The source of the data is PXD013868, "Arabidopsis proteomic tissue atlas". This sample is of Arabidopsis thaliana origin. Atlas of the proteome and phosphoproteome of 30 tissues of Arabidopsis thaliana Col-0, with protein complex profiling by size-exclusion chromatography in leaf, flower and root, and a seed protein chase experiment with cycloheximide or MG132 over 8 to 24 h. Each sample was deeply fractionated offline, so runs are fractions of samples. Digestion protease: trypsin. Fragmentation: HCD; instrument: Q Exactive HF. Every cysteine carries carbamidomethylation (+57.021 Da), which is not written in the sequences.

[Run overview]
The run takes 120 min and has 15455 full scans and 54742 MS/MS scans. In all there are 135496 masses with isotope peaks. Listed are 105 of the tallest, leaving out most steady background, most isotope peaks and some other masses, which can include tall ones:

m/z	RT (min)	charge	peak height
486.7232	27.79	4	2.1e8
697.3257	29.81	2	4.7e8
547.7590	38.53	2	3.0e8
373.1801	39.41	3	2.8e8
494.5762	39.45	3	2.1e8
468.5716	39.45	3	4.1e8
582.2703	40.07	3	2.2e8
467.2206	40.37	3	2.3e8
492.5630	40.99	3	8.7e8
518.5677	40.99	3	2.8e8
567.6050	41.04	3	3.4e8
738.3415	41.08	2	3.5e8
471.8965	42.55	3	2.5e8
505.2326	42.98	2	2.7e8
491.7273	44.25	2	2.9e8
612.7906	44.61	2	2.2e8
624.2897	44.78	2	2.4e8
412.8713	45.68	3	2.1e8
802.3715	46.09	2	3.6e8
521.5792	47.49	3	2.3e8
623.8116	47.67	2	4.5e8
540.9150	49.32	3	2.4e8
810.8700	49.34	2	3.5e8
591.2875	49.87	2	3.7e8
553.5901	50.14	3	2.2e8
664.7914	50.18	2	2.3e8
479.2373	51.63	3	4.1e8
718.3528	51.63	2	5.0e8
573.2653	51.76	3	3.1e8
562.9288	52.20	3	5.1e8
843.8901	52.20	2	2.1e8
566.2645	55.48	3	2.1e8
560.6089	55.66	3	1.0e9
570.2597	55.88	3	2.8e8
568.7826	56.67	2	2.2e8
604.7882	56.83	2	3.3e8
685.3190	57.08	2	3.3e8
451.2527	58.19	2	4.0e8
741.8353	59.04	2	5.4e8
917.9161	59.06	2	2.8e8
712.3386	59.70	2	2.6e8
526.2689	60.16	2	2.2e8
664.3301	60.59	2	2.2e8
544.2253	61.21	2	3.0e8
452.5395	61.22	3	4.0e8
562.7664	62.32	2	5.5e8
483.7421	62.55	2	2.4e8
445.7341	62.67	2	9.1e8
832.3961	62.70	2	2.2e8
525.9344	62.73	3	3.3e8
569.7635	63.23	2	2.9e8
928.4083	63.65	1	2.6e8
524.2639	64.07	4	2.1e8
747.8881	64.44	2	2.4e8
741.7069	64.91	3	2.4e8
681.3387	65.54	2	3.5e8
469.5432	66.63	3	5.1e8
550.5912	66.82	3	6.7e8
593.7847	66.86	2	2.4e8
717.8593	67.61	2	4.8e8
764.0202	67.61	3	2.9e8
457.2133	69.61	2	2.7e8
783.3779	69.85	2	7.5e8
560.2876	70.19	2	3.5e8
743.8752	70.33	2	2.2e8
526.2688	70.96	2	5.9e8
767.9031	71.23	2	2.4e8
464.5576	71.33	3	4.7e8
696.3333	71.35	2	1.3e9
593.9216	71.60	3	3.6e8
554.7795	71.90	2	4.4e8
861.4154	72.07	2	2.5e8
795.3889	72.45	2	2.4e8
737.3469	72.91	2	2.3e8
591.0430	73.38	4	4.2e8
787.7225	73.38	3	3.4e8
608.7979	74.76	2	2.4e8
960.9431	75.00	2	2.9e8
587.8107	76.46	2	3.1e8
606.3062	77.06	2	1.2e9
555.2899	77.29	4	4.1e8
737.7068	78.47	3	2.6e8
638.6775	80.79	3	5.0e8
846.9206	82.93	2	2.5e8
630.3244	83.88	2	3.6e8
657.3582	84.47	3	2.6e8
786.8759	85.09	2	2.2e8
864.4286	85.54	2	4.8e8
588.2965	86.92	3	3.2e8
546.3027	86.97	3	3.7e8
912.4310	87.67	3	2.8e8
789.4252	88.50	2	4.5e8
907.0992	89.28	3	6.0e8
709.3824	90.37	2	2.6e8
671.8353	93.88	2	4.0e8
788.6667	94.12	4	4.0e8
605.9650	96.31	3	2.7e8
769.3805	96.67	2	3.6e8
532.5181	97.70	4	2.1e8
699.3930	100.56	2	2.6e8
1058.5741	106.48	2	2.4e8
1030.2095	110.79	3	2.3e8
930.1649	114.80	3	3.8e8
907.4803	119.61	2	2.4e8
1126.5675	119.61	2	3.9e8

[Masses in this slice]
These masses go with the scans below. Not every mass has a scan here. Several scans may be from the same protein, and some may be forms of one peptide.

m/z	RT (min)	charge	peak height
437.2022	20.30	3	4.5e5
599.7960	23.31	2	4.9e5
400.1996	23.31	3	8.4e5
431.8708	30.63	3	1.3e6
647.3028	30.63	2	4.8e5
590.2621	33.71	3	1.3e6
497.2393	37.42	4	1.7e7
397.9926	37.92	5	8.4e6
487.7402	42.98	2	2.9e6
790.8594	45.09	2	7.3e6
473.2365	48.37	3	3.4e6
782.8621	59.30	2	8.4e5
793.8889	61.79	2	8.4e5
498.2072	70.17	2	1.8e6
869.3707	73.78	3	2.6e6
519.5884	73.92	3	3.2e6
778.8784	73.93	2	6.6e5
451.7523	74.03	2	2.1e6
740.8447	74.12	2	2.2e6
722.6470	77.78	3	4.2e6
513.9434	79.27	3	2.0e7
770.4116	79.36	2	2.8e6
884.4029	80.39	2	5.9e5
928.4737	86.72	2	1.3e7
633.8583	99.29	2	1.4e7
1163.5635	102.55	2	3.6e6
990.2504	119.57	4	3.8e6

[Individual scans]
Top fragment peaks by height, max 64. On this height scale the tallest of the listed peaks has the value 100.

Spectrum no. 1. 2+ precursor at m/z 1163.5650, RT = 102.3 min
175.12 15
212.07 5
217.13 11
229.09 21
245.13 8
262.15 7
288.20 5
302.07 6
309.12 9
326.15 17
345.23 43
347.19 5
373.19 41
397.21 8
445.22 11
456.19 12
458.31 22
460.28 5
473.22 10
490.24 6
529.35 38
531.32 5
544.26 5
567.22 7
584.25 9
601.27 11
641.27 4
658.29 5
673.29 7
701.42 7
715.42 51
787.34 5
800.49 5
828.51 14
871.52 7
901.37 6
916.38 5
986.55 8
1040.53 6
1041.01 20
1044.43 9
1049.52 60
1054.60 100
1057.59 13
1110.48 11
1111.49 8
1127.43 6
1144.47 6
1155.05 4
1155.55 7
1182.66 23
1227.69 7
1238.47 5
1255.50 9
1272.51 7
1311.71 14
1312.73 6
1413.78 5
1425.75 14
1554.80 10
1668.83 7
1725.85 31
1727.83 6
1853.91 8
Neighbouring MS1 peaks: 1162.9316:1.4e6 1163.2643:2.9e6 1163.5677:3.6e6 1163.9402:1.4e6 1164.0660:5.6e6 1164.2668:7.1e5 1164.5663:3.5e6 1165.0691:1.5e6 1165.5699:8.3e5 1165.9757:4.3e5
Best hit: NNPFQGNENEQPEIWALGLR
Match probability: 0.99
Interpreted peaks:
175.12,y1
288.20,y2
345.23,y3
458.31,y4
529.35,y5
715.42,y6
828.51,y7
1054.60,y9
1182.66,y10
1311.71,y11
1425.75,y12
1554.80,y13
1668.83,y14
1725.85,y15
1853.91,y16
1049.52,y18++
229.09,b2
326.15,b3
473.22,b4
601.27,b5
658.29,b6
901.37,b8
1144.47,b10
1272.51,b11
1041.01,y18-NH3++
212.07,b2-NH3
309.12,b3-NH3
456.19,b4-NH3
584.25,b5-NH3
641.27,b6-NH3
1127.43,b10-NH3
1255.50,b11-NH3
445.22,a4
1155.05,p-NH3++
217.13,PF-CO internal
245.13,PF internal
373.19,PFQ internal
673.29,PFQGNE internal
1155.55,p-NH3++ 13C

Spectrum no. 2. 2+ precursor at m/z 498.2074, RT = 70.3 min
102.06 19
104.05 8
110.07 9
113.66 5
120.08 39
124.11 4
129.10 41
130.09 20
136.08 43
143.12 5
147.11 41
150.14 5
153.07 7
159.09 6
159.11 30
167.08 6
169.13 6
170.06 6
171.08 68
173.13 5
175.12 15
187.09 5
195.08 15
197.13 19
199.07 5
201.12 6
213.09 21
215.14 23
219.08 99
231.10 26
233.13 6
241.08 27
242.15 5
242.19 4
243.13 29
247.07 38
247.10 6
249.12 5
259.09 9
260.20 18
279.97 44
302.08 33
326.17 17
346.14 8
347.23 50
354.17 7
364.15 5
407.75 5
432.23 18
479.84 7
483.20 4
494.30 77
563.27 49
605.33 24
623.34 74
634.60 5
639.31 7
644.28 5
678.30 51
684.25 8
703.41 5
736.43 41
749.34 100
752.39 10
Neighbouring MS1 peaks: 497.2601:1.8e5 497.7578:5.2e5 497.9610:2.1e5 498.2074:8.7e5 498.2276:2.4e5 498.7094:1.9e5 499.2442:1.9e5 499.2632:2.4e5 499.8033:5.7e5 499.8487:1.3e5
Best hit: DMADMWAR
Match probability: 0.98
Interpreted peaks:
175.12,y1
432.23,y3
563.27,y4
678.30,y5
749.34,y6
247.07,b2
219.08,a2
104.05,Imm-M
159.09,Imm-W

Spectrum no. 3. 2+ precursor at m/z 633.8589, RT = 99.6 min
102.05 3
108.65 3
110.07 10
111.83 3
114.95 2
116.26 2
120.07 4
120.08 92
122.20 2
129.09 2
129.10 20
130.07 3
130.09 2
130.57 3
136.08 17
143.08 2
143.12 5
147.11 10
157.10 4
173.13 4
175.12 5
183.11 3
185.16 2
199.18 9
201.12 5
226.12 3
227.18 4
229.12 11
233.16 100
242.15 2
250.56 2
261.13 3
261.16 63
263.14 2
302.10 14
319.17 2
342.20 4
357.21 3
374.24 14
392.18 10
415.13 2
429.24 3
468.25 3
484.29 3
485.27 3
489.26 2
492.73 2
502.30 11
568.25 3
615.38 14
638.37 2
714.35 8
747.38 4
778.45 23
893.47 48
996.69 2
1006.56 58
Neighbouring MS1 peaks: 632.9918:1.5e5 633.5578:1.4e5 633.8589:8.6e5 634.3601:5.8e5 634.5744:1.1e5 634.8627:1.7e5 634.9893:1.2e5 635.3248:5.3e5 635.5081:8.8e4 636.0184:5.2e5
Best hit: FLIDYIQNLK
Match probability: 0.99
Interpreted peaks:
147.11,y1
502.30,y4
615.38,y5
778.45,y6
1006.56,y8
261.16,b2
374.24,b3
893.47,b7
129.10,y1-H2O
130.09,y1-NH3
357.21,y3-NH3
484.29,y4-H2O
485.27,y4-NH3
233.16,a2
199.18,LI-CO internal
201.12,ID-CO internal
227.18,LI internal
229.12,ID internal
242.15,IQ internal
342.20,LID internal
392.18,IDY internal
120.08,Imm-F
136.08,Imm-Y

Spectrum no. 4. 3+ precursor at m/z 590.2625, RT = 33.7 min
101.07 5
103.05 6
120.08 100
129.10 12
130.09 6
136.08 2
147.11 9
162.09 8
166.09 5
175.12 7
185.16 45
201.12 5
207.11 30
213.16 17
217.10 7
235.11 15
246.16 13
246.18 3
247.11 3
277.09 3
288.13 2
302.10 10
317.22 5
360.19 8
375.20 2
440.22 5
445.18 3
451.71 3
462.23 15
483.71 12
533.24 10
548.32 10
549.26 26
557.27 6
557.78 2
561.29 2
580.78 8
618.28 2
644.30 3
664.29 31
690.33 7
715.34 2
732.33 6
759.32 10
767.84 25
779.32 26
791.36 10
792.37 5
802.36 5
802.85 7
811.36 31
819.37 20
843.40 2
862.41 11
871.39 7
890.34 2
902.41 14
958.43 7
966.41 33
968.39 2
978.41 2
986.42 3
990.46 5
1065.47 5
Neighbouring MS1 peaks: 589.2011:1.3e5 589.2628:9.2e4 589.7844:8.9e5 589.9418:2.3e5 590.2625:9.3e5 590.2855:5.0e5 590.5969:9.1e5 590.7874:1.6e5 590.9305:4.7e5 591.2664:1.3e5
Best hit: FSADRVDAQDN[Deamidated]SSEAR
Match probability: 0.99
Interpreted peaks:
175.12,y1
246.16,y2
375.20,y3
462.23,y4
549.26,y5
664.29,y6
779.32,y7
978.41,y9
732.33,y13++
767.84,y14++
811.36,y15++
235.11,b2
862.41,b8
990.46,b9
890.34,y8-NH3
445.18,y8-H2O++
759.32,y14-NH3++
802.85,y15-NH3++
217.10,b2-H2O
288.13,b3-H2O
207.11,a2
101.07,Imm-Q
120.08,Imm-F

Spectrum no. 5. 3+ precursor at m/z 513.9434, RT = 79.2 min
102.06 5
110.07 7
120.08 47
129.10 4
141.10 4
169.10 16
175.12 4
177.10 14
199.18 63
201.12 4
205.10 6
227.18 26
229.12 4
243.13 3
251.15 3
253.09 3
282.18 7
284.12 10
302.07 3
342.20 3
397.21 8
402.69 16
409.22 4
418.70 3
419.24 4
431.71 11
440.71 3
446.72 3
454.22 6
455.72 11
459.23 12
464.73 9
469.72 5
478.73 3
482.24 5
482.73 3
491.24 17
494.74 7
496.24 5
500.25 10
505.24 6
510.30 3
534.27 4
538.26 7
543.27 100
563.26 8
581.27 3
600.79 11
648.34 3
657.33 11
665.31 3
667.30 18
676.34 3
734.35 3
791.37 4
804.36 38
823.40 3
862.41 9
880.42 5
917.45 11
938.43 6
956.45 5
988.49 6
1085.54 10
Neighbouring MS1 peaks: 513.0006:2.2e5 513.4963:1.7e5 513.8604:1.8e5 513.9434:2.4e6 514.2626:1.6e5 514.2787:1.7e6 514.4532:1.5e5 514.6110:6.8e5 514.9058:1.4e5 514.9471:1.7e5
Best hit: LLLDPAIHEEFSR
Match probability: 0.99
Interpreted peaks:
175.12,y1
409.22,y3
538.26,y4
667.30,y5
804.36,y6
402.69,y6++
917.45,y7
459.23,y7++
988.49,y8
494.74,y8++
1085.54,y9
543.27,y9++
600.79,y10++
657.33,y11++
227.18,b2
534.27,y9-H2O++
199.18,a2
141.10,PA-CO internal
169.10,PA internal
201.12,LD-CO internal
229.12,LD internal
251.15,IH internal
282.18,PAI internal
284.12,DPA internal
342.20,LLD internal
397.21,LDPA internal
102.06,Imm-E
110.07,Imm-H
120.08,Imm-F

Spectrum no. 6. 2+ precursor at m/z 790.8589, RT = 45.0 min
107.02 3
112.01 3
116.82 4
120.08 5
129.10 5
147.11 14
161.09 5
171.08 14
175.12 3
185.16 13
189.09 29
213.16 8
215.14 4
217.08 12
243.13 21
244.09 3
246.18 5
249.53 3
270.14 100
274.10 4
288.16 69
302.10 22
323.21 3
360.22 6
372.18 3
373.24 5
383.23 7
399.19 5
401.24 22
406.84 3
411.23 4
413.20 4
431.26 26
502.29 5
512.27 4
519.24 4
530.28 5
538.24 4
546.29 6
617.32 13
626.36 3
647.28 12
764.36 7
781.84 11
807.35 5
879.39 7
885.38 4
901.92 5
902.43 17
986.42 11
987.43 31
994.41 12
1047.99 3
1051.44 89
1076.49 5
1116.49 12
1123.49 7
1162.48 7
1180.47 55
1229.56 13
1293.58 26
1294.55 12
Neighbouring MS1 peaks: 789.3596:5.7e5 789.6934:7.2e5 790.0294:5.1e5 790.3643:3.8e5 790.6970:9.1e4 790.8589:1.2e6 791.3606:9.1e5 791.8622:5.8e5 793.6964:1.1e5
Best hit: TSVLEGDDM[Oxidation]ADANVK
Match probability: 0.99
Interpreted peaks:
147.11,y1
246.18,y2
360.22,y3
431.26,y4
546.29,y5
617.32,y6
764.36,y7
879.39,y8
994.41,y9
1051.44,y10
1180.47,y11
647.28,y12++
189.09,b2
288.16,b3
401.24,b4
530.28,b5
129.10,y1-H2O
987.43,y10-CH4SO
1116.49,y11-CH4SO
1229.56,y12-CH4SO
171.08,b2-H2O
270.14,b3-H2O
383.23,b4-H2O
512.27,b5-H2O
161.09,a2
373.24,a4
502.29,a5
781.84,p-H2O++
185.16,VL-CO internal
213.16,VL internal
215.14,LE-CO internal
243.13,LE internal
302.10,EGD internal

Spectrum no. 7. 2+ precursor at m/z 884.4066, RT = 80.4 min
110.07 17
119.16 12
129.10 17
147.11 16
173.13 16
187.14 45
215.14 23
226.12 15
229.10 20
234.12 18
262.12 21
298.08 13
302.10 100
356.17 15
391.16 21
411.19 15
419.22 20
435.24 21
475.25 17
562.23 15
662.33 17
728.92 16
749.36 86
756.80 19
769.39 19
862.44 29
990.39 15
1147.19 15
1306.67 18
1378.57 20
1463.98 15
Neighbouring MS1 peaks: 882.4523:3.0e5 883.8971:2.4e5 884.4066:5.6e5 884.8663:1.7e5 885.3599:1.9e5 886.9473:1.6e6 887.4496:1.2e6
Best hit: no peptide assigned

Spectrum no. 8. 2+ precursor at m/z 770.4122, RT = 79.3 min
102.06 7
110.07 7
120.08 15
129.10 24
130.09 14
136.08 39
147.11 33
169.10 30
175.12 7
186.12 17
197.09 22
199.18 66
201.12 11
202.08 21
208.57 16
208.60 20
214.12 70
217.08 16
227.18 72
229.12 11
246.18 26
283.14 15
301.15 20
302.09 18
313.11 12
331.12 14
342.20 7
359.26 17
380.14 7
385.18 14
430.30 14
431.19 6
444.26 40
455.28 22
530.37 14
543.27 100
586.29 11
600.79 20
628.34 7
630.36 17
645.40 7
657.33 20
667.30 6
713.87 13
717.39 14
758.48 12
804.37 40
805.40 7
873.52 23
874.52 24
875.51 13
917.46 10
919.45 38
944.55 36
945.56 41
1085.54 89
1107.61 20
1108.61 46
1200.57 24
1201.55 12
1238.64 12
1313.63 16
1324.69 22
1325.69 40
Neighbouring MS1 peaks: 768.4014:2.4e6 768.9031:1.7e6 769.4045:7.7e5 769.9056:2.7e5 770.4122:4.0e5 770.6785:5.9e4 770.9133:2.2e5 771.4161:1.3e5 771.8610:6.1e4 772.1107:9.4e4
The same neutral mass as scan 5, at another charge and at about the same time. Shared peaks include that scan's y1, y5, y6, y7, y9, y9++, y10++ and y11++.
Best hit: LLLDPAIHEEFSR
Match probability: 0.99
Interpreted peaks:
175.12,y1
667.30,y5
804.37,y6
917.46,y7
1085.54,y9
543.27,y9++
1200.57,y10
600.79,y10++
657.33,y11++
713.87,y12++
227.18,b2
455.28,b4
873.52,b8
199.18,a2
342.20,LLD internal
102.06,Imm-E
110.07,Imm-H
120.08,Imm-F
874.52,b8 13C

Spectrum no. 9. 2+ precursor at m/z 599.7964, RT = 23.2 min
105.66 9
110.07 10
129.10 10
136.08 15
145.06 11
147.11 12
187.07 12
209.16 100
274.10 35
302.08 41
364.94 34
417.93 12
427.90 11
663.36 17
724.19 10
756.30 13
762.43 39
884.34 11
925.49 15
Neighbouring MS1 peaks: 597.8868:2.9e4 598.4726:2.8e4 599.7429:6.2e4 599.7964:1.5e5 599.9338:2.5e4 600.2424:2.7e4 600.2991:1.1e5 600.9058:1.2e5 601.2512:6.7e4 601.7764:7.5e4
Best hit: SGEYVEHHLK
Match probability: 0.99
Interpreted peaks:
147.11,y1
663.36,y5
762.43,y6
925.49,y7
145.06,b2
274.10,b3
129.10,y1-H2O
110.07,Imm-H
136.08,Imm-Y

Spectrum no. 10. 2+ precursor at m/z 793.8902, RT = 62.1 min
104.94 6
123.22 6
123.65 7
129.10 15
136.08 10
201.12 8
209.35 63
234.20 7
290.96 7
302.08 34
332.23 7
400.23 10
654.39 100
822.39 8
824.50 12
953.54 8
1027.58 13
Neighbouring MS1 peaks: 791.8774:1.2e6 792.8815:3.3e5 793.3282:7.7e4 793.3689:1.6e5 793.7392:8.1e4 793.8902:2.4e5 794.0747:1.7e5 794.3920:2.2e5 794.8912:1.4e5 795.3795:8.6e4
Best hit: LEM[Oxidation]DEEGIPPTALR
Match probability: 0.60
Interpreted peaks:
654.39,y6
824.50,y8
953.54,y9

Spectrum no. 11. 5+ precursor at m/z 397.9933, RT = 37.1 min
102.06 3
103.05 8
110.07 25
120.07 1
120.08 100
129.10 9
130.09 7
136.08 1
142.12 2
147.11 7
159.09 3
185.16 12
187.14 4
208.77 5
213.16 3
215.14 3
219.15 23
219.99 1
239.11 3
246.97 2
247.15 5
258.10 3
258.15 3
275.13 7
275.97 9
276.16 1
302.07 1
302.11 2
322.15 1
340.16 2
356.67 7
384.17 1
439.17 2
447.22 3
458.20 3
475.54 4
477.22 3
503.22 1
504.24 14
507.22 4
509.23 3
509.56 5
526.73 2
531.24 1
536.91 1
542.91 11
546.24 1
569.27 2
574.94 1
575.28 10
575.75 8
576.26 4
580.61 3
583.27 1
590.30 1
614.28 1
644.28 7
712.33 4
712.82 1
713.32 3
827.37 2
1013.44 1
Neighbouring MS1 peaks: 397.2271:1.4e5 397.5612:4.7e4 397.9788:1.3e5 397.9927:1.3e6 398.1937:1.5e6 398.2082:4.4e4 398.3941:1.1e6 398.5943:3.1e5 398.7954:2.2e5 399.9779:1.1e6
Best hit: FVLTTHHHWDHAGGNEK
Match probability: 0.99
Interpreted peaks:
147.11,y1
276.16,y2
447.22,y4
504.24,y5
575.28,y6
712.33,y7
356.67,y7++
827.37,y8
1013.44,y9
507.22,y9++
575.75,y10++
384.17,y10+++
644.28,y11++
712.82,y12++
475.54,y12+++
509.23,y13+++
542.91,y14+++
580.61,y15+++
247.15,b2
129.10,y1-H2O
130.09,y1-NH3
258.15,y2-H2O
219.15,a2
185.16,VL-CO internal
187.14,LT-CO internal
213.16,VL internal
215.14,LT internal
239.11,TH internal
275.13,HH internal
322.15,TTH-H2O internal
340.16,TTH internal
439.17,HWD internal
477.22,TTHH internal
102.06,Imm-E
110.07,Imm-H
120.08,Imm-F
159.09,Imm-W
509.56,y13+++ 13C

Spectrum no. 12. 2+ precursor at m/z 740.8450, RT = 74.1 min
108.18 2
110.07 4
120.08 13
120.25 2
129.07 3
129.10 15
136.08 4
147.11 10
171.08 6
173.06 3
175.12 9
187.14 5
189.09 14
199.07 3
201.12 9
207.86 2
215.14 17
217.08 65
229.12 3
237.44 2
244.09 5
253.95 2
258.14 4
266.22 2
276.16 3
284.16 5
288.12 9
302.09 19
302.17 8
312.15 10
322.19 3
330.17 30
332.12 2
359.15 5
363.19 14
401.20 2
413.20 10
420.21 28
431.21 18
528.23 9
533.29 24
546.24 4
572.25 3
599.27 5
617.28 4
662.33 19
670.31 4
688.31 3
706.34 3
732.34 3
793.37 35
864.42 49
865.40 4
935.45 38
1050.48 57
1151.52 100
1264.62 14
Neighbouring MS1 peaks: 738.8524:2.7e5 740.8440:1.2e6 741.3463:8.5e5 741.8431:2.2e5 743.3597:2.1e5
Best hit: TDITDAAMELGSEK
Match probability: 0.99
Interpreted peaks:
147.11,y1
276.16,y2
363.19,y3
420.21,y4
533.29,y5
662.33,y6
793.37,y7
864.42,y8
935.45,y9
1050.48,y10
1151.52,y11
1264.62,y12
217.08,b2
330.17,b3
431.21,b4
546.24,b5
617.28,b6
688.31,b7
129.10,y1-H2O
258.14,y2-H2O
199.07,b2-H2O
312.15,b3-H2O
413.20,b4-H2O
528.23,b5-H2O
599.27,b6-H2O
670.31,b7-H2O
189.09,a2
302.17,a3
732.34,p-NH3++
187.14,IT-CO internal
201.12,DI-CO internal
215.14,IT internal
229.12,DI internal
288.12,TDA internal
359.15,TDAA internal
401.20,ITDA internal

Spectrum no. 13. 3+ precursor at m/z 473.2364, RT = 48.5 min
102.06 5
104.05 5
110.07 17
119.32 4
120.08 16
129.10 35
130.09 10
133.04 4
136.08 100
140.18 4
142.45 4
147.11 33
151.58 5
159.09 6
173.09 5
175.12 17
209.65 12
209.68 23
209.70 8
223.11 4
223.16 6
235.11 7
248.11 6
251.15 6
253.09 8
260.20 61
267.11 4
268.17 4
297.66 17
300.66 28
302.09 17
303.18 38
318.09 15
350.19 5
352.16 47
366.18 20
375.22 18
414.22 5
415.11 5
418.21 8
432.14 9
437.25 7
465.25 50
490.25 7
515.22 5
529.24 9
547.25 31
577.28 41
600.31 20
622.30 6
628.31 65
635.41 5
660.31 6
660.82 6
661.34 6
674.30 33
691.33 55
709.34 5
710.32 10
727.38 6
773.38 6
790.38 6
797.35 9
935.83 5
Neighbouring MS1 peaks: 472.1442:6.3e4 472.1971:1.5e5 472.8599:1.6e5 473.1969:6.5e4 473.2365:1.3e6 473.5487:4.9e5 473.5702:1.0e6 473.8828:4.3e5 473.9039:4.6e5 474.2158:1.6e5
Best hit: no confident match

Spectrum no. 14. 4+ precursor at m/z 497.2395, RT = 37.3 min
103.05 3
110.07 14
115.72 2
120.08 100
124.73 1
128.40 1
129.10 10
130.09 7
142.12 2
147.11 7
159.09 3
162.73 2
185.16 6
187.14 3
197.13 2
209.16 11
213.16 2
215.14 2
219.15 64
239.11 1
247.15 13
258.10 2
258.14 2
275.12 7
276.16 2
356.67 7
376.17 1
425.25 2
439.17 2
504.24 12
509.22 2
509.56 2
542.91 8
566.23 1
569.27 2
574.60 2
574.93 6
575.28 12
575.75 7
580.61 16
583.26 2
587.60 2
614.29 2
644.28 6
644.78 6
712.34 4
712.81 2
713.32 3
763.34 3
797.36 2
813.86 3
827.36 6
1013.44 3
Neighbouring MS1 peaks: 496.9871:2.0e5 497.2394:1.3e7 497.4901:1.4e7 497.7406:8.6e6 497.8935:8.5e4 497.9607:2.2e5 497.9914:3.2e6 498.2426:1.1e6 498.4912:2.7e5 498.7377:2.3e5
The same neutral mass as scan 11, in a different charge state and at about the same time. Shared peaks include that scan's y8, y9, y10++, y11++, y12++, y13+++, y14+++ and y15+++.
Best hit: FVLTTHHHWDHAGGNEK
Match probability: 0.99
Interpreted peaks:
147.11,y1
276.16,y2
504.24,y5
575.28,y6
712.34,y7
356.67,y7++
827.36,y8
1013.44,y9
575.75,y10++
644.28,y11++
712.81,y12++
763.34,y13++
509.22,y13+++
813.86,y14++
542.91,y14+++
580.61,y15+++
247.15,b2
129.10,y1-H2O
130.09,y1-NH3
258.14,y2-H2O
219.15,a2
185.16,VL-CO internal
187.14,LT-CO internal
197.13,LT-H2O internal
213.16,VL internal
215.14,LT internal
239.11,TH internal
275.12,HH internal
439.17,HWD internal
110.07,Imm-H
120.08,Imm-F
159.09,Imm-W

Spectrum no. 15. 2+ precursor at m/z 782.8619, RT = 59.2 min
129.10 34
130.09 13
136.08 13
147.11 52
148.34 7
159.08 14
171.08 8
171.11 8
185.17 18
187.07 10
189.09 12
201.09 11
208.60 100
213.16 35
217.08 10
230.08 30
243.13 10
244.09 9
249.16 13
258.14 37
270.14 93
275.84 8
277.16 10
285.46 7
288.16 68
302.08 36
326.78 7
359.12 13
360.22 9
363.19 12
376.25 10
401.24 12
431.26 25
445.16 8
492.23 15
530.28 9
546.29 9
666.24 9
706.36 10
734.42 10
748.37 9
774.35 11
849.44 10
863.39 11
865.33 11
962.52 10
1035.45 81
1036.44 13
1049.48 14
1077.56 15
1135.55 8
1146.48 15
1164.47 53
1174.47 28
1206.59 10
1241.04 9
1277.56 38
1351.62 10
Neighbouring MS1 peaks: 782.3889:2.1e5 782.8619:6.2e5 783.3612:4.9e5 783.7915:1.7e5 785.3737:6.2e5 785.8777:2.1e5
Relative to scan 6, this peptide measures about 15.99 Da lighter. Shared peaks include scan 6's b2, b3, b4, b5, y1, y3, y4 and y5. Moved by the same mass: that scan's y7 to 748.37, y8 to 863.39, y10 to 1035.45, y11 to 1164.47.
Best hit: TSVLEGDDMADANVK
Match probability: 0.99
Interpreted peaks:
147.11,y1
360.22,y3
431.26,y4
546.29,y5
748.37,y7
863.39,y8
1035.45,y10
1164.47,y11
1277.56,y12
189.09,b2
288.16,b3
401.24,b4
530.28,b5
129.10,y1-H2O
130.09,y1-NH3
1146.48,y11-H2O
171.08,b2-H2O
270.14,b3-H2O
774.35,p-NH3++
159.08,EG-CO internal
185.17,VL-CO internal
187.07,EG internal
213.16,VL internal
243.13,LE internal

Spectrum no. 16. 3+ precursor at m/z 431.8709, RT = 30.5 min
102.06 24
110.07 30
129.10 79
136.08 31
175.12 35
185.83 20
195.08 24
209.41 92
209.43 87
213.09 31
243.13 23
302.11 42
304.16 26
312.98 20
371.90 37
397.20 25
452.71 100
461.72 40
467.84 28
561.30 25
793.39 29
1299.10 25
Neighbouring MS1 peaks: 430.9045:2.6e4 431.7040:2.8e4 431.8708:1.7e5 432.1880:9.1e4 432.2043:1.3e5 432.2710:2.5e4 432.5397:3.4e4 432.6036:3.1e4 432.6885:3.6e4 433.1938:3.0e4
Best hit: EEIETMKEER
Match probability: 0.99
Interpreted peaks:
175.12,y1
304.16,y2
561.30,y4
793.39,y6
397.20,y6++
461.72,y7++
452.71,y7-H2O++
102.06,a1

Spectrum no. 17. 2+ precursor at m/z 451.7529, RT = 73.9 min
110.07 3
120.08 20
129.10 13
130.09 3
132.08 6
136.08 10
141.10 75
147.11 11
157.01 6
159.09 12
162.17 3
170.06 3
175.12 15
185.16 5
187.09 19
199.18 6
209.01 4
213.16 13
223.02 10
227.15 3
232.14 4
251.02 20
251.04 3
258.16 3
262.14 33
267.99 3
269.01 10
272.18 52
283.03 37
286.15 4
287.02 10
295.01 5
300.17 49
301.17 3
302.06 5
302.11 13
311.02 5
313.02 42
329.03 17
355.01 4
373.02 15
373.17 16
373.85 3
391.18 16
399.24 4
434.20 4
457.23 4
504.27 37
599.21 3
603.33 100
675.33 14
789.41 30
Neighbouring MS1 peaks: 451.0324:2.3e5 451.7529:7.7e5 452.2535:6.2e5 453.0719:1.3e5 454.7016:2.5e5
Best hit: LWVLEDK
Match probability: 0.99
Interpreted peaks:
147.11,y1
262.14,y2
391.18,y3
504.27,y4
603.33,y5
789.41,y6
300.17,b2
399.24,b3
129.10,y1-H2O
130.09,y1-NH3
373.17,y3-H2O
272.18,a2
185.16,VL-CO internal
213.16,VL internal
258.16,WV-CO internal
286.15,WV internal
457.23,VLED internal
159.09,Imm-W

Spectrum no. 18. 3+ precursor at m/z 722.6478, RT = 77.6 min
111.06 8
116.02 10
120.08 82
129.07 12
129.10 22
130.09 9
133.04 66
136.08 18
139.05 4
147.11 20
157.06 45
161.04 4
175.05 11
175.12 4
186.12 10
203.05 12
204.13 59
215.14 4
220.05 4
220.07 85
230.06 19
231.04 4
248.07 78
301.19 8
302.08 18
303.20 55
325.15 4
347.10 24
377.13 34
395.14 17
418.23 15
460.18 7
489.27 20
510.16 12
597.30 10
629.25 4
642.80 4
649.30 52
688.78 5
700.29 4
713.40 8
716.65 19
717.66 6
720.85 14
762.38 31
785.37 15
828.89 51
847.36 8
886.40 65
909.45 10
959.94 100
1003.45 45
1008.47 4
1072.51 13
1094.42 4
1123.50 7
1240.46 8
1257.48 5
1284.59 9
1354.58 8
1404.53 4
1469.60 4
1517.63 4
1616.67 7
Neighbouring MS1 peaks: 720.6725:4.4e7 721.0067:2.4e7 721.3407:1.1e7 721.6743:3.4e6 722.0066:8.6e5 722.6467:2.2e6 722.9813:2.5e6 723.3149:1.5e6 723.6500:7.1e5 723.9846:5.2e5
Best hit: CSFDSERPDYFLCADVGK
Match probability: 0.99
Interpreted peaks:
147.11,y1
204.13,y2
303.20,y3
418.23,y4
489.27,y5
649.30,y6
325.15,y6++
762.38,y7
909.45,y8
1072.51,y9
1284.59,y11
642.80,y11++
720.85,y12++
785.37,y13++
828.89,y14++
886.40,y15++
959.94,y16++
1003.45,y17++
248.07,b2
395.14,b3
510.16,b4
1094.42,b9
1257.48,b10
629.25,b10++
1517.63,b12
129.10,y1-H2O
130.09,y1-NH3
186.12,y2-H2O
230.06,b2-H2O
377.13,b3-H2O
1240.46,b10-NH3
133.04,a1
220.07,a2
716.65,p-H2O+++
347.10,CAD internal
460.18,LCAD internal
120.08,Imm-F
136.08,Imm-Y

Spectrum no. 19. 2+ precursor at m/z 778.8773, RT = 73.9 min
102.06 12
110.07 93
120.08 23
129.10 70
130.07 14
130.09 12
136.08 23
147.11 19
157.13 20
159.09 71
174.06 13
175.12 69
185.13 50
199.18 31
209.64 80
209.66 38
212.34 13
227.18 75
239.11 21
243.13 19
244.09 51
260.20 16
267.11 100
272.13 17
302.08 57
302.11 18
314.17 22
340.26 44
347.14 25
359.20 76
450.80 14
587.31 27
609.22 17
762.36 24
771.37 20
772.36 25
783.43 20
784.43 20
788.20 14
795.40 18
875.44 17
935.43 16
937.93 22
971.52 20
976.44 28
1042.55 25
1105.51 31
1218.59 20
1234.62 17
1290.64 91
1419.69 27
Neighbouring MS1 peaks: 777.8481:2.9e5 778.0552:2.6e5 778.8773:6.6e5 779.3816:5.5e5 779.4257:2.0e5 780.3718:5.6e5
Best hit: HEGSASIIGGYFYR
Match probability: 0.90
Interpreted peaks:
175.12,y1
762.36,y6
875.44,y7
1290.64,y12
1419.69,y13
267.11,b2
795.40,b8
239.11,a2
102.06,Imm-E
110.07,Imm-H
120.08,Imm-F
136.08,Imm-Y

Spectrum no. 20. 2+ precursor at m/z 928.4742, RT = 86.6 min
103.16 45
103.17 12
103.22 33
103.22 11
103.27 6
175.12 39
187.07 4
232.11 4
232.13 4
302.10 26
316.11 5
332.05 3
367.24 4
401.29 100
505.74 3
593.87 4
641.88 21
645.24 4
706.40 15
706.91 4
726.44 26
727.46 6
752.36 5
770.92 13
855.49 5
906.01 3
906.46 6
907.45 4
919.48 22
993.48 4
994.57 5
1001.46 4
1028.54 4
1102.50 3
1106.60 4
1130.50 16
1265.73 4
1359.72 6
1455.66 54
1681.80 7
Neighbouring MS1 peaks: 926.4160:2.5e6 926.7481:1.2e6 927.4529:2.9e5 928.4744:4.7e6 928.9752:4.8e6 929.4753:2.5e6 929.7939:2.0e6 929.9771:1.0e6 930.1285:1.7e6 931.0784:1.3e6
Best hit: [Acetyl]-SGEEEATVREPLDLIR
Match probability: 0.99
Interpreted peaks:
175.12,y1
401.29,y3
726.44,y6
855.49,y7
641.88,y11++
706.40,y12++
770.92,y13++
187.07,b2
316.11,b3
645.24,b6
1001.46,b9
1130.50,b10
1455.66,b13
1681.80,b15
994.57,y8-NH3
1265.73,y11-NH3
1102.50,a10
919.48,p-H2O++

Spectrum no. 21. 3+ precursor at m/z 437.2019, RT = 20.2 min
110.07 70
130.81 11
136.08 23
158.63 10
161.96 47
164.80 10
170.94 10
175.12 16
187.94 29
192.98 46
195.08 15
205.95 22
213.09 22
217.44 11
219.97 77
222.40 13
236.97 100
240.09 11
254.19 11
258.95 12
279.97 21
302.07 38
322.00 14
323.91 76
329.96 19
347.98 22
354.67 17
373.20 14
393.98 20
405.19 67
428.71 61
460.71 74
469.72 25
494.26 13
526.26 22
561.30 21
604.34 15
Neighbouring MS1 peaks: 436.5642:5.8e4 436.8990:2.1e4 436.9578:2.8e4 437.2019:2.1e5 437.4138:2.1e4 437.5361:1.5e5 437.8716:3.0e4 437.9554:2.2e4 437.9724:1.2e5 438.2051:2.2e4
Against scan 16, the neutral mass is about 15.99 Da heavier. Recurring here: scan 16's y1 and y4. Moved by the same mass, divided by the ion's charge: scan 16's y6++ to 405.19, y7++ to 469.72.
Best hit: EEIETM[Oxidation]KEER
Match probability: 0.99
Interpreted peaks:
175.12,y1
561.30,y4
354.67,y5++
405.19,y6++
469.72,y7++
526.26,y8++
373.20,y6-CH4SO++
460.71,y7-H2O++
494.26,y8-CH4SO++

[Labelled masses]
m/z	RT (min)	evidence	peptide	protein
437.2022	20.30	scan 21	EEIETM[Oxidation]KEER	FTSHI2
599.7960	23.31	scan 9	SGEYVEHHLK	CNX1
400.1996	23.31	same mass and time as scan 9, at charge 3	SGEYVEHHLK	CNX1
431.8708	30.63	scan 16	EEIETMKEER	FTSHI2
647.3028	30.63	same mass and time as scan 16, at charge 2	EEIETMKEER	FTSHI2
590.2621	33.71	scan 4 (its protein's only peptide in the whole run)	FSADRVDAQDN[Deamidated]SSEAR	PVA12 (rests on one peptide)
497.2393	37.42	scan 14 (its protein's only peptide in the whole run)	FVLTTHHHWDHAGGNEK	GLX2-2 (rests on one peptide)
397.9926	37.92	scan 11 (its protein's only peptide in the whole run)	FVLTTHHHWDHAGGNEK	GLX2-2 (rests on one peptide)
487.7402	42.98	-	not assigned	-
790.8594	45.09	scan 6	TSVLEGDDM[Oxidation]ADANVK	ABCF4
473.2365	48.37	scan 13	not assigned	-
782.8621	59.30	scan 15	TSVLEGDDMADANVK	ABCF4
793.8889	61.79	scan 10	LEM[Oxidation]DEEGIPPTALR (uncertain)	hypothetical protein (A0A7G2EV12) (or a close relative), if the peptide is right
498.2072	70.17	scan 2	DMADMWAR	FTSHI2
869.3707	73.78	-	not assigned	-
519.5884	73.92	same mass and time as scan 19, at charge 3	HEGSASIIGGYFYR	HIPL2
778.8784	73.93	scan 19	HEGSASIIGGYFYR	HIPL2
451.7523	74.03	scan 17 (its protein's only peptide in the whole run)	LWVLEDK	At1g47340 (rests on one peptide)
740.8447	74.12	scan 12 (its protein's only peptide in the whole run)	TDITDAAMELGSEK	At4g30620 (rests on one peptide)
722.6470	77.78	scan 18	CSFDSERPDYFLCADVGK	HIPL2
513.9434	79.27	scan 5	LLLDPAIHEEFSR	hypothetical protein (A0A7G2EV12)
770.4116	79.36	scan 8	LLLDPAIHEEFSR	hypothetical protein (A0A7G2EV12)
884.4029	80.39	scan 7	not assigned	-
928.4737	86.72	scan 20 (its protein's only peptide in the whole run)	[Acetyl]-SGEEEATVREPLDLIR	LSM3B (rests on one peptide)
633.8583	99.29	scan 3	FLIDYIQNLK	hypothetical protein (A0A7G2EV12)
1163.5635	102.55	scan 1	NNPFQGNENEQPEIWALGLR	HIPL2
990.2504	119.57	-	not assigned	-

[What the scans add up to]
- Scans 1, 18 and 19: 3 peptides of HIPL2 protein (HIPL2, Q94F08). These scans cover residues 437-456, 461-478 and 535-548 of its 696 residues.
- Scans 2, 16 and 21: 2 peptides of Probable inactive ATP-dependent zinc metalloprotease FTSHI 2, chloroplastic (FTSHI2, A8MPR5). These scans cover residues 241-250 and 290-297 of its 876 residues.
- Scans 3, 5 and 8: 2 peptides of hypothetical protein (AT9943_LOCUS13587, A0A7G2EV12). These scans cover residues 105-114 and 169-181 of its 618 residues. Scan 10 may belong here too.